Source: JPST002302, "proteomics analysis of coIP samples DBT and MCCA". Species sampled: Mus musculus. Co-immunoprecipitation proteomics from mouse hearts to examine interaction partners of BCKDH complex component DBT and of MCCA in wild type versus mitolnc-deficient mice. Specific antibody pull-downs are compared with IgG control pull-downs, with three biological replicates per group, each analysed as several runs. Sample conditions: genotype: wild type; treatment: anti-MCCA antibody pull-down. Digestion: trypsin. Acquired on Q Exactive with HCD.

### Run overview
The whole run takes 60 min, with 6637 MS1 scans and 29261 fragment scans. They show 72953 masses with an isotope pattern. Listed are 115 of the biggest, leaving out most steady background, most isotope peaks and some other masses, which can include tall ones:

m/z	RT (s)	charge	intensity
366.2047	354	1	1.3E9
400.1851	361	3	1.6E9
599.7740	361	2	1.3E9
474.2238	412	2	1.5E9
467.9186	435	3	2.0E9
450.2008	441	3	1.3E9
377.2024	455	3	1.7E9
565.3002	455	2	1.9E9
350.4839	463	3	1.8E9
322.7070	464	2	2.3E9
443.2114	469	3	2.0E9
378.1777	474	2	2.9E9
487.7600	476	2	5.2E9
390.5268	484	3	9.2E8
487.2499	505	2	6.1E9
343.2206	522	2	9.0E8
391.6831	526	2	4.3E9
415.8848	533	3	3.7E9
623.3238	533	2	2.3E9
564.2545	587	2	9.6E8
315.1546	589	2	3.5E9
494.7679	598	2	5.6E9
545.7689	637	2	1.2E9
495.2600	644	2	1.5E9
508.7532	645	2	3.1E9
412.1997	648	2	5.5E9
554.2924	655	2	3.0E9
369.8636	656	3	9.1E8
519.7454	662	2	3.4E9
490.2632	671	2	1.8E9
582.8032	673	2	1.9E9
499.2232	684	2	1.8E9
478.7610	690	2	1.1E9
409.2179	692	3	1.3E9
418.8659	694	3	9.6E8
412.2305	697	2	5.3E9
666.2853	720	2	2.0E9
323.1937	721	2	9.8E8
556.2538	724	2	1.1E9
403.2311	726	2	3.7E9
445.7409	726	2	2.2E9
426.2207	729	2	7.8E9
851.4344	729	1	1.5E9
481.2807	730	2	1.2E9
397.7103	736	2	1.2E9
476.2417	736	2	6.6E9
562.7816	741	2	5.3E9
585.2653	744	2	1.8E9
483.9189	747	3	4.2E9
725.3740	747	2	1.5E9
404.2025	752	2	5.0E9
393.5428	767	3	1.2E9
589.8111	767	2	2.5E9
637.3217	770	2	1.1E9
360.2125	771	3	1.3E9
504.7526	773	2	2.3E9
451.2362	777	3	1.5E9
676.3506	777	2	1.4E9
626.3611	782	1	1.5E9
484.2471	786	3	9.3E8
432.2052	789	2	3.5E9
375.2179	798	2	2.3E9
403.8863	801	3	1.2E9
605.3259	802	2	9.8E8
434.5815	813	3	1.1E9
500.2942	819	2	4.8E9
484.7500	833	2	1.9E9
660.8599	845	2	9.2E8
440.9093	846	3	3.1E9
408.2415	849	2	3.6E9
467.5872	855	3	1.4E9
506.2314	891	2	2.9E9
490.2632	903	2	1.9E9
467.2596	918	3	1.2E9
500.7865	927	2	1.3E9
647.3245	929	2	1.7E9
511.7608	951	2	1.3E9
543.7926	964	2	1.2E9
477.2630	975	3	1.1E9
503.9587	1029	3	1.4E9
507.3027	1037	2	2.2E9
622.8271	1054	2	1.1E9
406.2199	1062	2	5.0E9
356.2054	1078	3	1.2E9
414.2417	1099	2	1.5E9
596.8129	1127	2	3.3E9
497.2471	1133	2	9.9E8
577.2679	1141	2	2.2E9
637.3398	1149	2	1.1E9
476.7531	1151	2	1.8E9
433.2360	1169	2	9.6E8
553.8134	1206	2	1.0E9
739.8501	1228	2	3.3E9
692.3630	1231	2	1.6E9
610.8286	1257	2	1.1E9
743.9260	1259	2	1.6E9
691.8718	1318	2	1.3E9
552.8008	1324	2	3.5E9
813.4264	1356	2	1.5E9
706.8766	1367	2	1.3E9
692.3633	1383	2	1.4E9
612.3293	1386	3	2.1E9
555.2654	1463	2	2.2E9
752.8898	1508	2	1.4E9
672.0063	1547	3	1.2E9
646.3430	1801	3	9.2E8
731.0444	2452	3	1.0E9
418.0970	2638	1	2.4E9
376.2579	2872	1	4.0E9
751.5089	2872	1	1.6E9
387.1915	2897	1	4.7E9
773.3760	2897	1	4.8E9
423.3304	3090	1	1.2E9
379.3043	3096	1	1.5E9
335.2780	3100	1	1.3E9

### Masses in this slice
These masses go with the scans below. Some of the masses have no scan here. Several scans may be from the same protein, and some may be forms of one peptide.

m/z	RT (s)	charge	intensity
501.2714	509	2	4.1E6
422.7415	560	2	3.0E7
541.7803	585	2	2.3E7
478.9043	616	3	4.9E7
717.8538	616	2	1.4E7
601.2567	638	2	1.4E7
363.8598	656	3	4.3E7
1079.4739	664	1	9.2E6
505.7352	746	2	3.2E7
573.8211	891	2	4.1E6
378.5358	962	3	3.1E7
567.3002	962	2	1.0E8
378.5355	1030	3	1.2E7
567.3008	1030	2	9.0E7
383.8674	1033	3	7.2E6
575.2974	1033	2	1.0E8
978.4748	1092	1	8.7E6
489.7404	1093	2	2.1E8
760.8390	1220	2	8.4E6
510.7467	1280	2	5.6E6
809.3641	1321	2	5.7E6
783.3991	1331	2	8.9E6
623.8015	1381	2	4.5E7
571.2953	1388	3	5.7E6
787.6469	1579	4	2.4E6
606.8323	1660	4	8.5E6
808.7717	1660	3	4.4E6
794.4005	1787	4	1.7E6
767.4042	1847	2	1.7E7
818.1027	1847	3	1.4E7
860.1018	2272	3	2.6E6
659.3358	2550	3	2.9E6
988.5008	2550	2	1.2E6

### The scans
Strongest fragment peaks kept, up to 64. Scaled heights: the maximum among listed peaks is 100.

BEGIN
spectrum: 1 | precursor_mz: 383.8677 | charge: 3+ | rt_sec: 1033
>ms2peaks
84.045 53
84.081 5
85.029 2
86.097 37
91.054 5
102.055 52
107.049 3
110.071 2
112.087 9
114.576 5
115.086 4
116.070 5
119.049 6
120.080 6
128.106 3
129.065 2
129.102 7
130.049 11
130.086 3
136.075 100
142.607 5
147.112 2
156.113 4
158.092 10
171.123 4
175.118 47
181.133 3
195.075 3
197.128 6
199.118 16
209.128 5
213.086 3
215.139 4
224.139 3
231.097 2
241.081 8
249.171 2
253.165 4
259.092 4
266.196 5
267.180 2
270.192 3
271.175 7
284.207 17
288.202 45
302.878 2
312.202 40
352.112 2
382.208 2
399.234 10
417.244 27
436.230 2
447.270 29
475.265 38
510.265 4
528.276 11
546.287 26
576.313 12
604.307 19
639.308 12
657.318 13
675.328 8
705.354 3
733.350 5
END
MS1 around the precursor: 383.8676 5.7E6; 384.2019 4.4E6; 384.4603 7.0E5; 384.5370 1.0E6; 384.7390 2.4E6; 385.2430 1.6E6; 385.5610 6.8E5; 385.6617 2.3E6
Assignment: (ac)-RLYEEEIR (prob. 90%)
Annotation:
175.118 → y1
288.202 → y2
417.244 → y3
209.128 → y3++
546.287 → y4
675.328 → y5
199.118 → b1
312.202 → b2
475.265 → b3
604.307 → b4
733.350 → b5
158.092 → y1-NH3
270.192 → y2-H2O
271.175 → y2-NH3
399.234 → y3-H2O
528.276 → y4-H2O
657.318 → y5-H2O
171.123 → a1
284.207 → a2
447.270 → a3
576.313 → a4
705.354 → a5
231.097 → int EE-CO
241.081 → int EE-H2O
259.092 → int EE
84.045 → imm. E-H2O
86.097 → imm. L/I
102.055 → imm. E
112.087 → imm. R-NH3
136.075 → imm. Y

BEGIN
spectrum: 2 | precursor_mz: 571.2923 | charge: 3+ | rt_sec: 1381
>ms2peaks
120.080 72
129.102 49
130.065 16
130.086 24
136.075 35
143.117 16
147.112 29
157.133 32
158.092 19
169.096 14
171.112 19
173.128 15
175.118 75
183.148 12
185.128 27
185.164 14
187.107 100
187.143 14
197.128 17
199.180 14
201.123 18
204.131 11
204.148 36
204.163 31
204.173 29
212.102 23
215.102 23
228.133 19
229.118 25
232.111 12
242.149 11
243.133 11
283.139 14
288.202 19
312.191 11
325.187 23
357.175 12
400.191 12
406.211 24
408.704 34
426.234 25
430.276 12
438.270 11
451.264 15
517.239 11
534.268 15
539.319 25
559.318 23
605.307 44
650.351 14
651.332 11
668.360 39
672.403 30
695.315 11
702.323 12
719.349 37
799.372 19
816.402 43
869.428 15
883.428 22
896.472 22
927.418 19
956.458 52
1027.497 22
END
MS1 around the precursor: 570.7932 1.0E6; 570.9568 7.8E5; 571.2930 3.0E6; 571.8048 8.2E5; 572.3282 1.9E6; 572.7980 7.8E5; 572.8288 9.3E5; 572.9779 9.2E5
Assignment: TPLNLEIDPNAQC(cam)VK (prob. 99%)
Annotation:
147.112 → y1
406.211 → y3
534.268 → y4
605.307 → y5
719.349 → y6
816.402 → y7
408.704 → y7++
312.191 → b3
426.234 → b4
539.319 → b5
668.360 → b6
896.472 → b8
129.102 → y1-H2O
130.086 → y1-NH3
517.239 → y4-NH3
702.323 → y6-NH3
799.372 → y7-NH3
400.191 → y7-NH3++
650.351 → b6-H2O
651.332 → b6-NH3
171.112 → a2
283.139 → int PNA
325.187 → int PLN
357.175 → int NLE
438.270 → int PLNL

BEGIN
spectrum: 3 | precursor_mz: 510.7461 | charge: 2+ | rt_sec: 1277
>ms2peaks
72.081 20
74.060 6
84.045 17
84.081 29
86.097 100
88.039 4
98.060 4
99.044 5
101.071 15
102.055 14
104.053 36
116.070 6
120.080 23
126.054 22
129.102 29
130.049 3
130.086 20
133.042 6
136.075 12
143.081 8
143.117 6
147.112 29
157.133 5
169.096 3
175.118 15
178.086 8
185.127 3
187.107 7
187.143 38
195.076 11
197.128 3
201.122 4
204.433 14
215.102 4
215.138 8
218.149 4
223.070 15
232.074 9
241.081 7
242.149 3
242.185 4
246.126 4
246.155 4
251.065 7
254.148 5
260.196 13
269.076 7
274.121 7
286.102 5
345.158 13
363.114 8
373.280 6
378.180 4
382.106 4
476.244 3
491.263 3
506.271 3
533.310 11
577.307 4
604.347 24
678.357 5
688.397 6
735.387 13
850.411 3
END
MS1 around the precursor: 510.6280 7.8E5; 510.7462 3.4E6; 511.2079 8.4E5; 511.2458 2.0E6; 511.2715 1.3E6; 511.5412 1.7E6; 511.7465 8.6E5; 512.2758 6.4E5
Assignment: (ac)-QDMAC(cam)LLK (prob. 90%)
Annotation:
147.112 → y1
260.196 → y2
373.280 → y3
533.310 → y4
604.347 → y5
735.387 → y6
850.411 → y7
286.102 → b2
129.102 → y1-H2O
130.086 → y1-NH3
242.185 → y2-H2O
269.076 → b2-NH3
143.081 → a1
345.158 → int AC(cam)L
363.114 → int MAC(cam)
84.045 → imm. Q-NH3
84.081 → imm. K-NH3
86.097 → imm. L/I
88.039 → imm. D
101.071 → imm. Q
104.053 → imm. M
133.042 → imm. C(cam)

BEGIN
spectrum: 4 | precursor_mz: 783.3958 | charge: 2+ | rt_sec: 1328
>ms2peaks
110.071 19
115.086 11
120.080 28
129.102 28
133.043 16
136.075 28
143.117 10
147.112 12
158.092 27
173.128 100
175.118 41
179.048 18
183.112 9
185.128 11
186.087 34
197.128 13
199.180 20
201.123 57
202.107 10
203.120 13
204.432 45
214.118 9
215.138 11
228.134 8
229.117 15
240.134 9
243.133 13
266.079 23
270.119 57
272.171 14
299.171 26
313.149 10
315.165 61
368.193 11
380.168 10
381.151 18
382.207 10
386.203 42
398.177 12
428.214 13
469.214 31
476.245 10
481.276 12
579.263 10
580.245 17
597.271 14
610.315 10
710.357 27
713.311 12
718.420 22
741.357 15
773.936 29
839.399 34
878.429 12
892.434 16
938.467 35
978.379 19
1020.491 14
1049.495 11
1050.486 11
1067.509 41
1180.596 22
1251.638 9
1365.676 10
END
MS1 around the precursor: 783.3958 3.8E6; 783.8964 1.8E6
Assignment: TVNALEVELQAQHN (prob. 99%)
Annotation:
270.119 → y2
398.177 → y3
469.214 → y4
597.271 → y5
710.357 → y6
839.399 → y7
938.467 → y8
1067.509 → y9
1180.596 → y10
1251.638 → y11
1365.676 → y12
201.123 → b2
315.165 → b3
386.203 → b4
380.168 → y3-H2O
381.151 → y3-NH3
580.245 → y5-NH3
1049.495 → y9-H2O
1050.486 → y9-NH3
183.112 → b2-H2O
368.193 → b4-H2O
481.276 → b5-H2O
610.315 → b6-H2O
173.128 → a2
158.092 → int NA-CO
185.128 → int AL
186.087 → int NA
214.118 → int VN
215.138 → int LE-CO
229.117 → int EV
243.133 → int LE
299.171 → int NAL
428.214 → int NALE
110.071 → imm. H

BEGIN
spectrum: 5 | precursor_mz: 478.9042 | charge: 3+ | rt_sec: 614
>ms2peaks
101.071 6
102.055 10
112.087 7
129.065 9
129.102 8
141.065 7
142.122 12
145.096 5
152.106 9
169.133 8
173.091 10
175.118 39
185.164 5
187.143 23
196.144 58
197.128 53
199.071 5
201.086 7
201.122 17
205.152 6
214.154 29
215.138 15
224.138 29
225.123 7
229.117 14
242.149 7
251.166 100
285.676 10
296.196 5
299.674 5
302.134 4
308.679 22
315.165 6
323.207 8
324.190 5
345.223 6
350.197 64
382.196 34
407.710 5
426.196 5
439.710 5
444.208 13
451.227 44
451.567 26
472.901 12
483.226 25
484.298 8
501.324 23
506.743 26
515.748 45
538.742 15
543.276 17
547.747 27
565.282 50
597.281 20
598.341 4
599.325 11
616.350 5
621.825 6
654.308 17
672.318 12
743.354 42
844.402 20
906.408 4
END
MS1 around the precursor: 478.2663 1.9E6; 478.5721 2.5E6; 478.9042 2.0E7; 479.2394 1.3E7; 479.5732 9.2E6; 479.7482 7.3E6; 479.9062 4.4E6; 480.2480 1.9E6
Assignment: QLVESDM(ox)N(deam)GLRR (prob. 99%)
Annotation:
175.118 → y1
501.324 → y4
251.166 → y4++
616.350 → y5
308.679 → y5++
382.196 → y6++
439.710 → y7++
483.226 → y8++
547.747 → y9++
597.281 → y10++
242.149 → b2
672.318 → b6
484.298 → y4-NH3
599.325 → y5-NH3
350.197 → y6-CH4SO++
407.710 → y7-CH4SO++
451.227 → y8-CH4SO++
515.748 → y9-CH4SO++
538.742 → y9-H2O++
565.282 → y10-CH4SO++
224.138 → b2-H2O
225.123 → b2-NH3
323.207 → b3-H2O
324.190 → b3-NH3
654.308 → b6-H2O
101.071 → a1
214.154 → a2
472.901 → precursor-H2O+++
201.122 → int VE-CO
229.117 → int VE
102.055 → imm. E
112.087 → imm. R-NH3

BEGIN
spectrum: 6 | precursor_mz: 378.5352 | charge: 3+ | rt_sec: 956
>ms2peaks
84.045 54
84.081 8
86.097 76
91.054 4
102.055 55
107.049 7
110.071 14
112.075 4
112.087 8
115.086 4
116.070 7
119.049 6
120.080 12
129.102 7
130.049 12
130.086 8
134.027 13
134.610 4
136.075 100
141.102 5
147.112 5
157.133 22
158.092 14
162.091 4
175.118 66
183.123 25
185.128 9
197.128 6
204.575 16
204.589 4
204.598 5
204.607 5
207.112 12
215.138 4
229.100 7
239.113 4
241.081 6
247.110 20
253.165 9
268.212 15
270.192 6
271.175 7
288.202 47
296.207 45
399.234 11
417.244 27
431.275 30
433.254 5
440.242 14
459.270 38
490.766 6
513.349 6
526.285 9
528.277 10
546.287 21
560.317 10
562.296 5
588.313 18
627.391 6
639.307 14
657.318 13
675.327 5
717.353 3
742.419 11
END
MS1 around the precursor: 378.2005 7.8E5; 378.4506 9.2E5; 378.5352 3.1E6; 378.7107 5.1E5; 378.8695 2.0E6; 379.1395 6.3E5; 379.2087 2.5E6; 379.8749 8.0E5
Relative to scan 1, the neutral mass is about 16.00 Da lighter. The peaks in common include that scan's y1, y2, y3, y4 and y5. Shifted by that mass: that scan's b1 to 183.123, b2 to 296.207, b3 to 459.270, b4 to 588.313, b5 to 717.353.
Assignment: (+26)-RLYEEEIR (prob. 85%)
Annotation:
175.118 → y1
288.202 → y2
417.244 → y3
546.287 → y4
675.327 → y5
183.123 → b1
296.207 → b2
459.270 → b3
588.313 → b4
717.353 → b5
158.092 → y1-NH3
270.192 → y2-H2O
271.175 → y2-NH3
399.234 → y3-H2O
528.277 → y4-H2O
657.318 → y5-H2O
268.212 → a2
431.275 → a3
560.317 → a4
84.045 → imm. E-H2O
86.097 → imm. L/I
102.055 → imm. E
112.087 → imm. R-NH3
136.075 → imm. Y

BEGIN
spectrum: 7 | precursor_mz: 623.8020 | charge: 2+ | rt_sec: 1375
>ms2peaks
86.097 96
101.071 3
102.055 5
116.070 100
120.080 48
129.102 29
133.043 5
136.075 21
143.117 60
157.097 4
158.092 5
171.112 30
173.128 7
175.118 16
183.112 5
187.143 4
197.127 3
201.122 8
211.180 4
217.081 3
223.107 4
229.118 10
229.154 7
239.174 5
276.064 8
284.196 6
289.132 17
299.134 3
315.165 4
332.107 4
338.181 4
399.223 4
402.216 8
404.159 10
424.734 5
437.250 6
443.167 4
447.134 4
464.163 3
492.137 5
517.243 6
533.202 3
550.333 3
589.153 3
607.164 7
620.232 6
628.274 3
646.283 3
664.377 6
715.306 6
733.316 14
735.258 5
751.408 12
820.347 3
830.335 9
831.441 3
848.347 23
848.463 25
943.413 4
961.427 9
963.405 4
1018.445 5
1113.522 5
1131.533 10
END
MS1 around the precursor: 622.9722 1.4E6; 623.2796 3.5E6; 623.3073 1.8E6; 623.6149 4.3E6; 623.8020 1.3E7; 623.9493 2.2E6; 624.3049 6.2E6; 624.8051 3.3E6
Assignment: GLLDSEDC(cam)KLP (prob. 98%)
Annotation:
116.070 → y1
229.154 → y2
963.405 → y8
171.112 → b2
284.196 → b3
399.223 → b4
1018.445 → b9
1131.533 → b10
1113.522 → b10-H2O
143.117 → a2
201.122 → int LD-CO
217.081 → int SE
229.118 → int LD
276.064 → int DC(cam)
289.132 → int C(cam)K
332.107 → int DSE
402.216 → int C(cam)KL
404.159 → int DC(cam)K
447.134 → int DSED
492.137 → int SEDC(cam)
517.243 → int DC(cam)KL
533.202 → int EDC(cam)K
86.097 → imm. L/I
102.055 → imm. E
133.043 → imm. C(cam)

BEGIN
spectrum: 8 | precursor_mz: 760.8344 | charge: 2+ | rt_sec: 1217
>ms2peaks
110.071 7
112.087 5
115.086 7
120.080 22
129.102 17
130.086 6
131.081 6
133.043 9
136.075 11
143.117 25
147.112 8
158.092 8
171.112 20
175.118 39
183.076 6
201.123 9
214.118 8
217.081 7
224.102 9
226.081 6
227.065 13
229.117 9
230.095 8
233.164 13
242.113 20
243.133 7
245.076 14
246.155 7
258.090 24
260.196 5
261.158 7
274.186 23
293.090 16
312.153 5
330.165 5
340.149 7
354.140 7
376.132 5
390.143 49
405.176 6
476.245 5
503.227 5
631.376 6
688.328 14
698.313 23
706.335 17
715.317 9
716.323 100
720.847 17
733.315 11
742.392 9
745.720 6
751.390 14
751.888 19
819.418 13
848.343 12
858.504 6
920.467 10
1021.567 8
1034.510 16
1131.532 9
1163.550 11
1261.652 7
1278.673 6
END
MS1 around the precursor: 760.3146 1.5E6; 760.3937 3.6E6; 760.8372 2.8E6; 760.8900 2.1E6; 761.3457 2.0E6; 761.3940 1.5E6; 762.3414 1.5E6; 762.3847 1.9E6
Against scan 7, the neutral mass is about 274.06 Da heavier. Shared peaks include that scan's b2 and b10. Shifted by that mass: that scan's y1 to 390.143 (y3 here), y2 to 503.227 (y4 here).
Assignment: GLLDSEDC(cam)KLPC(cam)N (prob. 65%)
Annotation:
293.090 → y2
390.143 → y3
503.227 → y4
171.112 → b2
1131.532 → b10
143.117 → a2
133.043 → imm. C(cam)

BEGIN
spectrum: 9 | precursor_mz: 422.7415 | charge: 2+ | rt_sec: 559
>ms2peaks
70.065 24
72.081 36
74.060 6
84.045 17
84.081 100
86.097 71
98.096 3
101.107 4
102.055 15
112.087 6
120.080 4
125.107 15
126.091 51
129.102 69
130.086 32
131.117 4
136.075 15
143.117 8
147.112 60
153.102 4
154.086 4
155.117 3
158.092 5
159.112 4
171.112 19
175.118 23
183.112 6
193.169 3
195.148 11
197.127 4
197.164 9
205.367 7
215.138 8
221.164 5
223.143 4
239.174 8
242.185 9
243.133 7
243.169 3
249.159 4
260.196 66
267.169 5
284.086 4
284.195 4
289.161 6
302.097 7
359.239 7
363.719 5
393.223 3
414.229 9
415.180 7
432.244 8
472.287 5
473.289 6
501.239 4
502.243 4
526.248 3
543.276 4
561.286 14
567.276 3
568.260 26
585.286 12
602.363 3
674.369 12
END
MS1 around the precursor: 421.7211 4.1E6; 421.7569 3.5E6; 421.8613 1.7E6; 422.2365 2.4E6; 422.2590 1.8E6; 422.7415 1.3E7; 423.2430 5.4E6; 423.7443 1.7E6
Assignment: IADLGDIK (prob. 60%)
Annotation:
147.112 → y1
260.196 → y2
432.244 → y4
585.286 → b6
129.102 → y1-H2O
130.086 → y1-NH3
242.185 → y2-H2O
243.169 → y2-NH3
567.276 → b6-H2O
414.229 → precursor-NH3++
84.081 → imm. K-NH3
86.097 → imm. L/I
101.107 → imm. K

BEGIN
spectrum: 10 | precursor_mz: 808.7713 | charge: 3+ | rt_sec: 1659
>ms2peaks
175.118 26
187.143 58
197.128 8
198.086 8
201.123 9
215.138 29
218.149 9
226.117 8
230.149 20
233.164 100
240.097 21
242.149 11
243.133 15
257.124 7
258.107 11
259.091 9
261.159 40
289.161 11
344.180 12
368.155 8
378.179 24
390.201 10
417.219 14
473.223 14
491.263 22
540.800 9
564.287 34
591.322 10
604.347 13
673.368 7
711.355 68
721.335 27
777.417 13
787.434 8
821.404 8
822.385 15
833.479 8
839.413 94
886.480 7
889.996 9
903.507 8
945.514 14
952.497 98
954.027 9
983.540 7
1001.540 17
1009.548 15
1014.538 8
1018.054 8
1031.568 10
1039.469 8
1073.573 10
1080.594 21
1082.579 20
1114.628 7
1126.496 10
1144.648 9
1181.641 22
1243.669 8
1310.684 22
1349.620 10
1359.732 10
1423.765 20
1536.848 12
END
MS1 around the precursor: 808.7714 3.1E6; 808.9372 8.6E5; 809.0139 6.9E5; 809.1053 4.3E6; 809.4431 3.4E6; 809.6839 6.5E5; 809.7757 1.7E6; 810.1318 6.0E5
Assignment: FLEQQNKLLETKLQFFQNR (prob. 99%)
Annotation:
175.118 → y1
289.161 → y2
417.219 → y3
564.287 → y4
711.355 → y5
839.413 → y6
952.497 → y7
1080.594 → y8
540.800 → y8++
1181.641 → y9
591.322 → y9++
1310.684 → y10
1423.765 → y11
1536.848 → y12
889.996 → y14++
954.027 → y15++
1018.054 → y16++
1082.579 → y17++
261.159 → b2
390.201 → b3
1001.540 → b8
1114.628 → b9
1243.669 → b10
822.385 → y6-NH3
945.514 → y15-NH3++
1009.548 → y16-NH3++
1073.573 → y17-H2O++
233.164 → a2
215.138 → int LE-CO
230.149 → int TK
240.097 → int EQ-H2O
242.149 → int LQ
243.133 → int LE
257.124 → int QQ
258.107 → int EQ
344.180 → int LET

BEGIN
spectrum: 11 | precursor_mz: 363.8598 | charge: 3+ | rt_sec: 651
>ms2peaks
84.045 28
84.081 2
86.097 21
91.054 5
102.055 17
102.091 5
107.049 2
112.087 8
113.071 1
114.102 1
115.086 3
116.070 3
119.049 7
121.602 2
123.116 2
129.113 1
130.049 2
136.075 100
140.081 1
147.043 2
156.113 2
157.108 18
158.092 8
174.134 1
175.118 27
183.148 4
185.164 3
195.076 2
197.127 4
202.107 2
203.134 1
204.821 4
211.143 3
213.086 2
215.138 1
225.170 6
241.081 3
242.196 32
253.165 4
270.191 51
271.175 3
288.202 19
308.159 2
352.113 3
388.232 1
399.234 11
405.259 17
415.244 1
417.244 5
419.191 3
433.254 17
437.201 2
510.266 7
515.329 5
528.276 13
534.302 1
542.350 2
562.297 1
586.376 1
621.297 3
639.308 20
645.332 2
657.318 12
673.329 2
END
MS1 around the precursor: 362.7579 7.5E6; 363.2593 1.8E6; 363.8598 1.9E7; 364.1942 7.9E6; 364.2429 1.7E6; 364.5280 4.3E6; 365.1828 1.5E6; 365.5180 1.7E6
Against scan 6, the neutral mass is about 44.03 Da lighter. Recurring here: that scan's y1, y2 and y3. Moved by the same mass: that scan's b5 to 673.329.
Assignment: RLYEE(-h2o)EIR (prob. 90%)
Annotation:
175.118 → y1
288.202 → y2
417.244 → y3
528.276 → y4
657.318 → y5
270.191 → b2
433.254 → b3
562.297 → b4
673.329 → b5
157.108 → y1-H2O
158.092 → y1-NH3
271.175 → y2-NH3
399.234 → y3-H2O
510.266 → y4-H2O
639.308 → y5-H2O
253.165 → b2-NH3
415.244 → b3-H2O
129.113 → a1
242.196 → a2
405.259 → a3
534.302 → a4
645.332 → a5
213.086 → int EE(-h2o)-CO
241.081 → int EE(-h2o)
84.045 → imm. E-H2O
86.097 → imm. L/I
102.055 → imm. E
112.087 → imm. R-NH3
136.075 → imm. Y

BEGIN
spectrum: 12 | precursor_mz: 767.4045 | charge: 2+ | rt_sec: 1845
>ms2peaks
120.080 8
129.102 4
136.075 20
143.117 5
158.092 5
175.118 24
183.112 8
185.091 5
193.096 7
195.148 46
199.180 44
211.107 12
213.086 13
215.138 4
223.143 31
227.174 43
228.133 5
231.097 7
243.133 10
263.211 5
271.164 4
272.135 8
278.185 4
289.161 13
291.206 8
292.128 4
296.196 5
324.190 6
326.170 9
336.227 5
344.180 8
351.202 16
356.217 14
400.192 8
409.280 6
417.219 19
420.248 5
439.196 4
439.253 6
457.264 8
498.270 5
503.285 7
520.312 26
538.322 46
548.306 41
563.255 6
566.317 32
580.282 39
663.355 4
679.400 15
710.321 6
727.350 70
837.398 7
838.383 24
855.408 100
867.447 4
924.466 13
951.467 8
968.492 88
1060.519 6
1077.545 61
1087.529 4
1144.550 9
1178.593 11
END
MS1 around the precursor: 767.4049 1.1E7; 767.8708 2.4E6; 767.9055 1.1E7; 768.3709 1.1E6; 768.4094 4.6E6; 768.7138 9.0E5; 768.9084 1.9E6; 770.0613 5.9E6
Assignment: not identified

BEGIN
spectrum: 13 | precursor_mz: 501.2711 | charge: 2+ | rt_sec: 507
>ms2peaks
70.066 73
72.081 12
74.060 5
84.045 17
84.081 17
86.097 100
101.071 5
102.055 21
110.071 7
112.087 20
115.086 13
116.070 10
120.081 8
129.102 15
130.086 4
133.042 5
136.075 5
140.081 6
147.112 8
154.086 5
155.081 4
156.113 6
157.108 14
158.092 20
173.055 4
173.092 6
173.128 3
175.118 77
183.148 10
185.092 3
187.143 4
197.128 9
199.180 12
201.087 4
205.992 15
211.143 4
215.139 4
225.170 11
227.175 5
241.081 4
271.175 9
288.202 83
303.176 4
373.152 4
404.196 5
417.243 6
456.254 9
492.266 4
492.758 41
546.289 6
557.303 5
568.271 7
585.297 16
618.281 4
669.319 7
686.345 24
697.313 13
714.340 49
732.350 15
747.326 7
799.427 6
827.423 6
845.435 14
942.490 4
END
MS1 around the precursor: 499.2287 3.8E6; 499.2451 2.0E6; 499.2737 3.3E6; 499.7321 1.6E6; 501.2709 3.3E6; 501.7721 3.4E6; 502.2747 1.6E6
Assignment: (ac)-SRLGEELR (prob. 80%)
Annotation:
175.118 → y1
288.202 → y2
417.243 → y3
546.289 → y4
456.254 → b4
585.297 → b5
714.340 → b6
827.423 → b7
157.108 → y1-H2O
158.092 → y1-NH3
271.175 → y2-NH3
568.271 → b5-NH3
697.313 → b6-NH3
102.055 → a1
557.303 → a5
686.345 → a6
799.427 → a7
492.266 → precursor-H2O++
492.758 → precursor-NH3++
84.045 → imm. E-H2O
86.097 → imm. L/I
112.087 → imm. R-NH3

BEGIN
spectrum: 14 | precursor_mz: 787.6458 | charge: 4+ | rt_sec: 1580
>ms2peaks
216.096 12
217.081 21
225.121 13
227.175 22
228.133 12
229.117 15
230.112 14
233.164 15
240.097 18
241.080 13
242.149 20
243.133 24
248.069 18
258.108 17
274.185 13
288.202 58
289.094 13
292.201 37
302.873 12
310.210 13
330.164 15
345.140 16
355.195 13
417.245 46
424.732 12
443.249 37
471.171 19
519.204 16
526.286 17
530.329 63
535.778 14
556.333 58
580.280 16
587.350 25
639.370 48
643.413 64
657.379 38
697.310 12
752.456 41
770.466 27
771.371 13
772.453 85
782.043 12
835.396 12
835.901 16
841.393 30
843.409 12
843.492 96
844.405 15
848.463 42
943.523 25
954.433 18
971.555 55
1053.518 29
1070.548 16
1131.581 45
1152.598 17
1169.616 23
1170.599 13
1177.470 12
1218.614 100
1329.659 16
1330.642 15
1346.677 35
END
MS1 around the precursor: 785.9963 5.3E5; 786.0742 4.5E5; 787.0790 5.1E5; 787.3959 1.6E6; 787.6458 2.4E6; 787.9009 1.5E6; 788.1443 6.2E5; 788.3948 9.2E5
Assignment: QTEELNKQVVSSSEQLQSC(cam)QAEIIELR selected as M+1 (prob. 99%)
Annotation:
288.202 → y2
417.245 → y3
530.329 → y4
643.413 → y5
772.453 → y6
843.492 → y7
971.555 → y8
1131.581 → y9
1218.614 → y10
1346.677 → y11
230.112 → b2
843.409 → b7
1070.548 → b9
535.778 → b9++
1169.616 → b10
844.405 → b15++
1329.659 → y11-NH3
471.171 → b4-NH3
697.310 → b6-H2O
1053.518 → b9-NH3
771.371 → b14-H2O++
835.396 → b15-H2O++
835.901 → b15-NH3++
216.096 → int QS
217.081 → int SE
225.121 → int EL-H2O
227.175 → int II
228.133 → int LN
240.097 → int EQ-H2O
242.149 → int QL
243.133 → int EL
248.069 → int SC(cam)
258.108 → int EQ
289.094 → int C(cam)Q
345.140 → int SEQ

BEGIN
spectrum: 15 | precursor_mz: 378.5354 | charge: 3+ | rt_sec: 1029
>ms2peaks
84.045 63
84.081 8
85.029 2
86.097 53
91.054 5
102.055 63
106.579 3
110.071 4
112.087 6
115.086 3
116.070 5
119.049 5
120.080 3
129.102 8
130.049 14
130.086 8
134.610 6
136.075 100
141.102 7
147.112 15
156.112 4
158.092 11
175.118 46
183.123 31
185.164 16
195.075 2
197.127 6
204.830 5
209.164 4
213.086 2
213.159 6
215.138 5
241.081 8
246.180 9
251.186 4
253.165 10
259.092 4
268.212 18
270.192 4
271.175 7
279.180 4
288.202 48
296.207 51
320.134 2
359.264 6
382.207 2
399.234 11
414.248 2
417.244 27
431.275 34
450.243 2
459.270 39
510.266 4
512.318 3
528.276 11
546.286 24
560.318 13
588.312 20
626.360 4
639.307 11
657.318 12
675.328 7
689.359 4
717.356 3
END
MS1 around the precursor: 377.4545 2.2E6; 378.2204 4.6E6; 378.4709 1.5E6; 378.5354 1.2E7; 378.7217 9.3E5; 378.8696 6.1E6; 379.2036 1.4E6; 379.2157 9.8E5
The same precursor as scan 6. The peaks in common include scan 6's b3, b4, b5, y1, y2, y3, y4 and y5.
Assignment: (+26)-RLYEEEIR (prob. 90%)
Annotation:
175.118 → y1
288.202 → y2
417.244 → y3
546.286 → y4
675.328 → y5
183.123 → b1
296.207 → b2
459.270 → b3
588.312 → b4
717.356 → b5
158.092 → y1-NH3
270.192 → y2-H2O
271.175 → y2-NH3
399.234 → y3-H2O
528.276 → y4-H2O
657.318 → y5-H2O
279.180 → b2-NH3
268.212 → a2
431.275 → a3
560.318 → a4
689.359 → a5
241.081 → int EE-H2O
259.092 → int EE
84.045 → imm. E-H2O
86.097 → imm. L/I
102.055 → imm. E
112.087 → imm. R-NH3
136.075 → imm. Y

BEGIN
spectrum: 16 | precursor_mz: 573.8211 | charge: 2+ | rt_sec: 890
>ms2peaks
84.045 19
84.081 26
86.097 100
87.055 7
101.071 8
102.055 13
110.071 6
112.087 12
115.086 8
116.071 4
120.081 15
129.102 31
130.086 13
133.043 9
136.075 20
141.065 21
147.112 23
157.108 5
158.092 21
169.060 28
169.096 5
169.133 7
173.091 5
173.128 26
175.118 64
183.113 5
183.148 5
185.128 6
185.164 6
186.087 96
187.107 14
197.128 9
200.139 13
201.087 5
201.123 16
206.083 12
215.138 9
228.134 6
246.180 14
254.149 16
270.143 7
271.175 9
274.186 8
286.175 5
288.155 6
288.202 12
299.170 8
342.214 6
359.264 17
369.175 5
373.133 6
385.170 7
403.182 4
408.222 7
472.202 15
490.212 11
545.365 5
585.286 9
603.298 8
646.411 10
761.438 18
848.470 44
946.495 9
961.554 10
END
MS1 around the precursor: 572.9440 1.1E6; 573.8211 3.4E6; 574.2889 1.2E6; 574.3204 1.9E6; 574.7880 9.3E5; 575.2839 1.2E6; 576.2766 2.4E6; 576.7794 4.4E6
Assignment: ANISDTSVIVK (prob. 99%)
Annotation:
147.112 → y1
246.180 → y2
359.264 → y3
545.365 → y5
646.411 → y6
761.438 → y7
848.470 → y8
961.554 → y9
186.087 → b2
299.170 → b3
129.102 → y1-H2O
130.086 → y1-NH3
169.060 → b2-NH3
369.175 → b4-NH3
158.092 → a2
271.175 → a3
169.096 → int SV-H2O
173.128 → int IS-CO
183.113 → int IS-H2O
187.107 → int SV
200.139 → int NI-CO
201.123 → int IS
228.134 → int NI
270.143 → int TSV-H2O
288.155 → int TSV
403.182 → int DTSV
84.081 → imm. K-NH3
86.097 → imm. L/I
87.055 → imm. N

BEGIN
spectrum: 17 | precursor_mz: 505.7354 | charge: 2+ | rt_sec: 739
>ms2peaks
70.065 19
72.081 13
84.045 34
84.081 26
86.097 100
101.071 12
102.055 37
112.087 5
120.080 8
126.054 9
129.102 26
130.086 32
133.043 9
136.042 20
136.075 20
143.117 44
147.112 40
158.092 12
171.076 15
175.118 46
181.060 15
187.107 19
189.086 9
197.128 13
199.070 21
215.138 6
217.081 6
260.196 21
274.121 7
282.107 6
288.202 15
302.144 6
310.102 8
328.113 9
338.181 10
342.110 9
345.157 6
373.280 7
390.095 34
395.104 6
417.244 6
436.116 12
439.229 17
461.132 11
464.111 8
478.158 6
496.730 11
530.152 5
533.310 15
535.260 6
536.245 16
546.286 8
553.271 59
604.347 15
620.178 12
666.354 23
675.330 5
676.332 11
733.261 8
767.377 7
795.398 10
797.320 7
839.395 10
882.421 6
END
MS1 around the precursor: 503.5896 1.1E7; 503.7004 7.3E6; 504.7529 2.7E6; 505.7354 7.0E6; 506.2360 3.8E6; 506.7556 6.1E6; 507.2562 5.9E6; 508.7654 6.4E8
Compared with scan 3, this peptide measures about 10.02 Da lighter. Recurring here: that scan's y1, y2, y3, y4 and y5.
Assignment: QDM(diox)AC(cam)LLK (prob. 90%)
Annotation:
147.112 → y1
260.196 → y2
373.280 → y3
533.310 → y4
604.347 → y5
767.377 → y6
478.158 → b4
129.102 → y1-H2O
130.086 → y1-NH3
390.095 → b3-NH3
461.132 → b4-NH3
620.178 → b5-H2O
733.261 → b6-H2O
101.071 → a1
496.730 → precursor-H2O++
345.157 → int AC(cam)L
395.104 → int M(diox)AC(cam)
84.045 → imm. Q-NH3
84.081 → imm. K-NH3
86.097 → imm. L/I
133.043 → imm. C(cam)

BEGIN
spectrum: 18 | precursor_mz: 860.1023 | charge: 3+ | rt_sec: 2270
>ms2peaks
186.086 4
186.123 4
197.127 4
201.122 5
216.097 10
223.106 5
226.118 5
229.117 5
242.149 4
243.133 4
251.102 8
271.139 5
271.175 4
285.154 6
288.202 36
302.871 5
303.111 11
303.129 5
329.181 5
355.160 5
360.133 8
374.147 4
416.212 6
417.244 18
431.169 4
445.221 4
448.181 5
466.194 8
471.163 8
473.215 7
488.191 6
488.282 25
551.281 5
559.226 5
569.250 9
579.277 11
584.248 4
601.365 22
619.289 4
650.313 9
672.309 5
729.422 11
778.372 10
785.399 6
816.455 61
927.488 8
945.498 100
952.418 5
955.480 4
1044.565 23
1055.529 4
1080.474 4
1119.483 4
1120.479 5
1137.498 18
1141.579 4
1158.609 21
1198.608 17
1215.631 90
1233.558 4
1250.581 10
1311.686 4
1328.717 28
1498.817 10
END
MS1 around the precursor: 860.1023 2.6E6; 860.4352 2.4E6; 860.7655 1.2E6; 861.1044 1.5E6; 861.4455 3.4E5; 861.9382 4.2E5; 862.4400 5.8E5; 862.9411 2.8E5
Assignment: no confident match

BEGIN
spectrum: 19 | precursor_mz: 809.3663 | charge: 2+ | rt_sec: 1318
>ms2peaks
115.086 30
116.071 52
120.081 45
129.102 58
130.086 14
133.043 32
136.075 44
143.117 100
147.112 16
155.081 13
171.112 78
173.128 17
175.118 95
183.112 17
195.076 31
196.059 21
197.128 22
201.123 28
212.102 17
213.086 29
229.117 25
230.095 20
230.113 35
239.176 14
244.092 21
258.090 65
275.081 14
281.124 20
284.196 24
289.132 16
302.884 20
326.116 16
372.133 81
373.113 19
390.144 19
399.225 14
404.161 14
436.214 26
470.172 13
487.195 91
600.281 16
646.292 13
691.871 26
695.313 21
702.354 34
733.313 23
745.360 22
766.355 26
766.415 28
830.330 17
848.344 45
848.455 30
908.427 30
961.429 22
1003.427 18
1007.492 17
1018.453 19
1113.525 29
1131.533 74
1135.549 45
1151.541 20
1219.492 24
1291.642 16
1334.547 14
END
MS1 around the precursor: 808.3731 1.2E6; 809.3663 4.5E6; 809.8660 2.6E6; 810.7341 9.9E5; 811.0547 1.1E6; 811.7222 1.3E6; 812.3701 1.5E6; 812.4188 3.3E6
Compared with scan 7, this peptide measures about 371.13 Da heavier. Recurring here: that scan's b2, b3, b4, b9, b10 and y1. Shifted by that mass: that scan's y2 to 600.281 (y5 here), y8 to 1334.547 (y11 here).
Assignment: GLLDSEDC(cam)KLPC(cam)NP (prob. 99%)
Annotation:
116.071 → y1
230.113 → y2
390.144 → y3
487.195 → y4
600.281 → y5
1003.427 → y8
1219.492 → y10
1334.547 → y11
171.112 → b2
284.196 → b3
399.225 → b4
1018.453 → b9
1131.533 → b10
212.102 → y2-H2O
213.086 → y2-NH3
372.133 → y3-H2O
373.113 → y3-NH3
470.172 → y4-NH3
1113.525 → b10-H2O
143.117 → a2
404.161 → int DC(cam)K
133.043 → imm. C(cam)

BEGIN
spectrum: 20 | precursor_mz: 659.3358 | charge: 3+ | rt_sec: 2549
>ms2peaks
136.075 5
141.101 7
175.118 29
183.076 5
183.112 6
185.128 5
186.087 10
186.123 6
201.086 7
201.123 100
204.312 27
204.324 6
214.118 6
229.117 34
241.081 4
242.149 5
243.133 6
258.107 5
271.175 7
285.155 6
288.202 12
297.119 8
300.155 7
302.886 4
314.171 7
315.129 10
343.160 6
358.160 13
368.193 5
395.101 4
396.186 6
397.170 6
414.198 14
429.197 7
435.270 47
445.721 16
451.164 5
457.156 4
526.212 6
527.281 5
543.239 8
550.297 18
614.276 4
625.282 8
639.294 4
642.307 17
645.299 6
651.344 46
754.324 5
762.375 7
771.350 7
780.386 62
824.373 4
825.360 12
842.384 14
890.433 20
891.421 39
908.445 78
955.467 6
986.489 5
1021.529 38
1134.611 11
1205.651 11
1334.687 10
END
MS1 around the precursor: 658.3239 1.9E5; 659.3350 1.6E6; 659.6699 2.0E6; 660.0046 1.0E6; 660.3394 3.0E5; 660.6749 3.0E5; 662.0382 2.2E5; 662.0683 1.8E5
Assignment: DLEANVEALIQETDFLR (prob. 99%)
Annotation:
175.118 → y1
288.202 → y2
435.270 → y3
550.297 → y4
651.344 → y5
780.386 → y6
908.445 → y7
1021.529 → y8
1134.611 → y9
1205.651 → y10
1334.687 → y11
229.117 → b2
358.160 → b3
429.197 → b4
543.239 → b5
642.307 → b6
771.350 → b7
842.384 → b8
955.467 → b9
271.175 → y2-NH3
762.375 → y6-H2O
890.433 → y7-H2O
891.421 → y7-NH3
445.721 → y7-H2O++
526.212 → b5-NH3
625.282 → b6-NH3
754.324 → b7-NH3
824.373 → b8-H2O
825.360 → b8-NH3
201.123 → a2
183.076 → int EA-H2O
185.128 → int AL
186.087 → int AN
186.123 → int NV-CO
201.086 → int EA
214.118 → int NV
242.149 → int IQ
243.133 → int LE
258.107 → int QE
285.155 → int ANV
297.119 → int EAN-H2O
300.155 → int VEA
314.171 → int LEA
315.129 → int EAN
343.160 → int NVE
414.198 → int EANV

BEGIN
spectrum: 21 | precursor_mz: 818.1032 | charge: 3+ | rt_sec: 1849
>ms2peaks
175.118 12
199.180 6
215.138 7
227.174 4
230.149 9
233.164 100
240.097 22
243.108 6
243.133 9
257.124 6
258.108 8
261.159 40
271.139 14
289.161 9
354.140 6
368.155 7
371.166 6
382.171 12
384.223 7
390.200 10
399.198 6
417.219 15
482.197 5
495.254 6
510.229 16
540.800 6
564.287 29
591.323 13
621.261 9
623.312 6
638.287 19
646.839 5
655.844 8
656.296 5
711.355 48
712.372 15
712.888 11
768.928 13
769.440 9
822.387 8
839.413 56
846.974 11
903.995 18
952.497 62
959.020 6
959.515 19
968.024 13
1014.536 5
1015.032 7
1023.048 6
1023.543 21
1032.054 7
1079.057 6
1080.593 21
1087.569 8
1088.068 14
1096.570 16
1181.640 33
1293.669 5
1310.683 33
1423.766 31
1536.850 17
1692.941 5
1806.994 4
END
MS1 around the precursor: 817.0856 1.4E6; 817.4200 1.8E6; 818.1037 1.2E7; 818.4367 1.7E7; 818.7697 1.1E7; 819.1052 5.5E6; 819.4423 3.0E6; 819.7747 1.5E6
Against scan 10, this peptide measures about 28.00 Da heavier. Recurring here: scan 10's y7, y8, y8++, y9, y9++, y10, y11 and y12. Shifted by that mass, divided by the ion's charge: that scan's y14++ to 903.995, y15++ to 968.024, y16++ to 1032.054, y17++ to 1096.570.
Assignment: FLEQQNK(fo)LLETKLQFFQNR (prob. 90%)
Annotation:
175.118 → y1
289.161 → y2
417.219 → y3
564.287 → y4
711.355 → y5
839.413 → y6
952.497 → y7
1080.593 → y8
540.800 → y8++
1181.640 → y9
591.323 → y9++
1310.683 → y10
655.844 → y10++
1423.766 → y11
1536.850 → y12
768.928 → y12++
1692.941 → y13
846.974 → y13++
1806.994 → y14
903.995 → y14++
968.024 → y15++
1032.054 → y16++
1096.570 → y17++
261.159 → b2
390.200 → b3
822.387 → y6-NH3
646.839 → y10-H2O++
959.020 → y15-H2O++
959.515 → y15-NH3++
1023.048 → y16-H2O++
1023.543 → y16-NH3++
1087.569 → y17-H2O++
1088.068 → y17-NH3++
233.164 → a2
199.180 → int LL-CO
215.138 → int LE-CO
227.174 → int LL
230.149 → int TK
240.097 → int EQ-H2O
243.108 → int QN
243.133 → int LE
257.124 → int QQ
258.108 → int EQ
271.139 → int NK(fo)
371.166 → int QQN
384.223 → int NK(fo)L
399.198 → int QNK(fo)

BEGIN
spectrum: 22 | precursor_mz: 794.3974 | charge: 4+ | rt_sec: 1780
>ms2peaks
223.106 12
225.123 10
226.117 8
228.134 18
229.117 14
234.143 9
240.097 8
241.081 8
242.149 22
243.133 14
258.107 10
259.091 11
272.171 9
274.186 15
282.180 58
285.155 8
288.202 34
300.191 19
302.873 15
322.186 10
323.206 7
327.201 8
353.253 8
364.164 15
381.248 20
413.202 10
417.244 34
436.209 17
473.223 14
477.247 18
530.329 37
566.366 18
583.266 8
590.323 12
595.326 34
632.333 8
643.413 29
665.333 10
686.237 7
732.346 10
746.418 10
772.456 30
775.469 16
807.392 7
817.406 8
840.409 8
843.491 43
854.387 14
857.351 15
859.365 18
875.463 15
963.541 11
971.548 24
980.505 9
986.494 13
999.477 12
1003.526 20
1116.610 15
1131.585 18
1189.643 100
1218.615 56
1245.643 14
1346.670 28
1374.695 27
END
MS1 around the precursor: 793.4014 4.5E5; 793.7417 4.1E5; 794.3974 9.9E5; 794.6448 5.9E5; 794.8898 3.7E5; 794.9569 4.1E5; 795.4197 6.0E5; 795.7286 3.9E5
Assignment: (fo)-QTEELNKQVVSSSEQLQSC(cam)QAEIIELR (prob. 30%); alternatively QTEELNK(fo)QVVSSSEQLQSC(cam)QAEIIELR (prob. 5%)
Annotation, taking the likeliest candidate:
288.202 → y2
417.244 → y3
530.329 → y4
643.413 → y5
772.456 → y6
843.491 → y7
971.548 → y8
1131.585 → y9
1218.615 → y10
1346.670 → y11
258.107 → b2
436.209 → b7++
999.477 → b8
240.097 → b2-H2O
241.081 → b2-NH3
854.387 → b7-NH3
327.201 → int QVV
473.223 → int TEEL

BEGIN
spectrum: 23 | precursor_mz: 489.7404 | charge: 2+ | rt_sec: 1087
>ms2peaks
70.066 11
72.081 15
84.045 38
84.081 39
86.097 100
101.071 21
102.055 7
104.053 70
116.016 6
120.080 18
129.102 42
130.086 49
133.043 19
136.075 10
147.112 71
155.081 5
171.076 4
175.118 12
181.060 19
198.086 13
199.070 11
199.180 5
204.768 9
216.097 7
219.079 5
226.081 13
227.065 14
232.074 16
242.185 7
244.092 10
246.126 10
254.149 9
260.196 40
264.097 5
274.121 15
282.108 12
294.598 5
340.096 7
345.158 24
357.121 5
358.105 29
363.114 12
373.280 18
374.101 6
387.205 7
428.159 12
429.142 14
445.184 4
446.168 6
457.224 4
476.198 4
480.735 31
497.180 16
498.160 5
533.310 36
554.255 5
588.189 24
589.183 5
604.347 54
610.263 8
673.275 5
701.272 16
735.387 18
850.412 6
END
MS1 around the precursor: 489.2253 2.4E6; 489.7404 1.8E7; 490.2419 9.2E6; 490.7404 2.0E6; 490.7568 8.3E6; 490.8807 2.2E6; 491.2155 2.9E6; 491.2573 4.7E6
Against scan 17, this peptide measures about 31.99 Da lighter. Shared peaks include that scan's y1, y2, y3, y4 and y5. Moved by the same mass: scan 17's b4 to 446.168, y6 to 735.387.
Assignment: QDMAC(cam)LLK (prob. 99%)
Annotation:
147.112 → y1
260.196 → y2
373.280 → y3
533.310 → y4
604.347 → y5
735.387 → y6
850.412 → y7
244.092 → b2
446.168 → b4
129.102 → y1-H2O
130.086 → y1-NH3
242.185 → y2-H2O
226.081 → b2-H2O
227.065 → b2-NH3
357.121 → b3-H2O
358.105 → b3-NH3
428.159 → b4-H2O
429.142 → b4-NH3
588.189 → b5-H2O
701.272 → b6-H2O
101.071 → a1
216.097 → a2
480.735 → precursor-H2O++
232.074 → int AC(cam)
246.126 → int C(cam)L-CO
274.121 → int C(cam)L
345.158 → int AC(cam)L
363.114 → int MAC(cam)
387.205 → int C(cam)LL
476.198 → int MAC(cam)L
84.045 → imm. Q-NH3
84.081 → imm. K-NH3
86.097 → imm. L/I
104.053 → imm. M
133.043 → imm. C(cam)

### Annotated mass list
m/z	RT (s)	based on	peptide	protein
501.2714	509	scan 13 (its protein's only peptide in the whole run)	(ac)-SRLGEELR (uncertain)	Tnxb, if the peptide is right (rests on one peptide)
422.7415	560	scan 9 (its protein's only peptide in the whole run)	IADLGDIK (uncertain)	Adam24, if the peptide is right (rests on one peptide)
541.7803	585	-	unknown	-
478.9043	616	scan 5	QLVESDM(ox)N(deam)GLRR	-
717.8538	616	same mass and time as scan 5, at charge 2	QLVESDM(ox)N(deam)GLRR	-
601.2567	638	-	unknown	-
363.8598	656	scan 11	RLYEE(-h2o)EIR	-
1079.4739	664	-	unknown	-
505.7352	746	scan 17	QDM(diox)AC(cam)LLK	-
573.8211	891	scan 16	ANISDTSVIVK	-
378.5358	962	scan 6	(+26)-RLYEEEIR	-
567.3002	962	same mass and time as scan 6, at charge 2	(+26)-RLYEEEIR	-
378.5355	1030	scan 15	(+26)-RLYEEEIR	-
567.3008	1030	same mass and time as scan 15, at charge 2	(+26)-RLYEEEIR	-
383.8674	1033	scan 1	(ac)-RLYEEEIR	-
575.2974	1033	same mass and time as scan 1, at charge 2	(ac)-RLYEEEIR	-
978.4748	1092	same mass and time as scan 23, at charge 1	QDMAC(cam)LLK	-
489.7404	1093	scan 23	QDMAC(cam)LLK	-
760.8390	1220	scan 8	GLLDSEDC(cam)KLPC(cam)N (uncertain)	-
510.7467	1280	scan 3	(ac)-QDMAC(cam)LLK	-
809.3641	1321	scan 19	GLLDSEDC(cam)KLPC(cam)NP	-
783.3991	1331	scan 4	TVNALEVELQAQHN	-
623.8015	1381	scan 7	GLLDSEDC(cam)KLP	-
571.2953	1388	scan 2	TPLNLEIDPNAQC(cam)VK	-
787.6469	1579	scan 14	QTEELNKQVVSSSEQLQSC(cam)QAEIIELR selected as M+1	-
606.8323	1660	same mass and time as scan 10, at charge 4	FLEQQNKLLETKLQFFQNR	-
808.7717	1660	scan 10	FLEQQNKLLETKLQFFQNR	-
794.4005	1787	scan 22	(fo)-QTEELNKQVVSSSEQLQSC(cam)QAEIIELR (only a guess)	-
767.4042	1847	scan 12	unknown	-
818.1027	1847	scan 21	FLEQQNK(fo)LLETKLQFFQNR	-
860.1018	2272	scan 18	unknown	-
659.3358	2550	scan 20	DLEANVEALIQETDFLR	-
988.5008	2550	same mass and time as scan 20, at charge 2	DLEANVEALIQETDFLR	-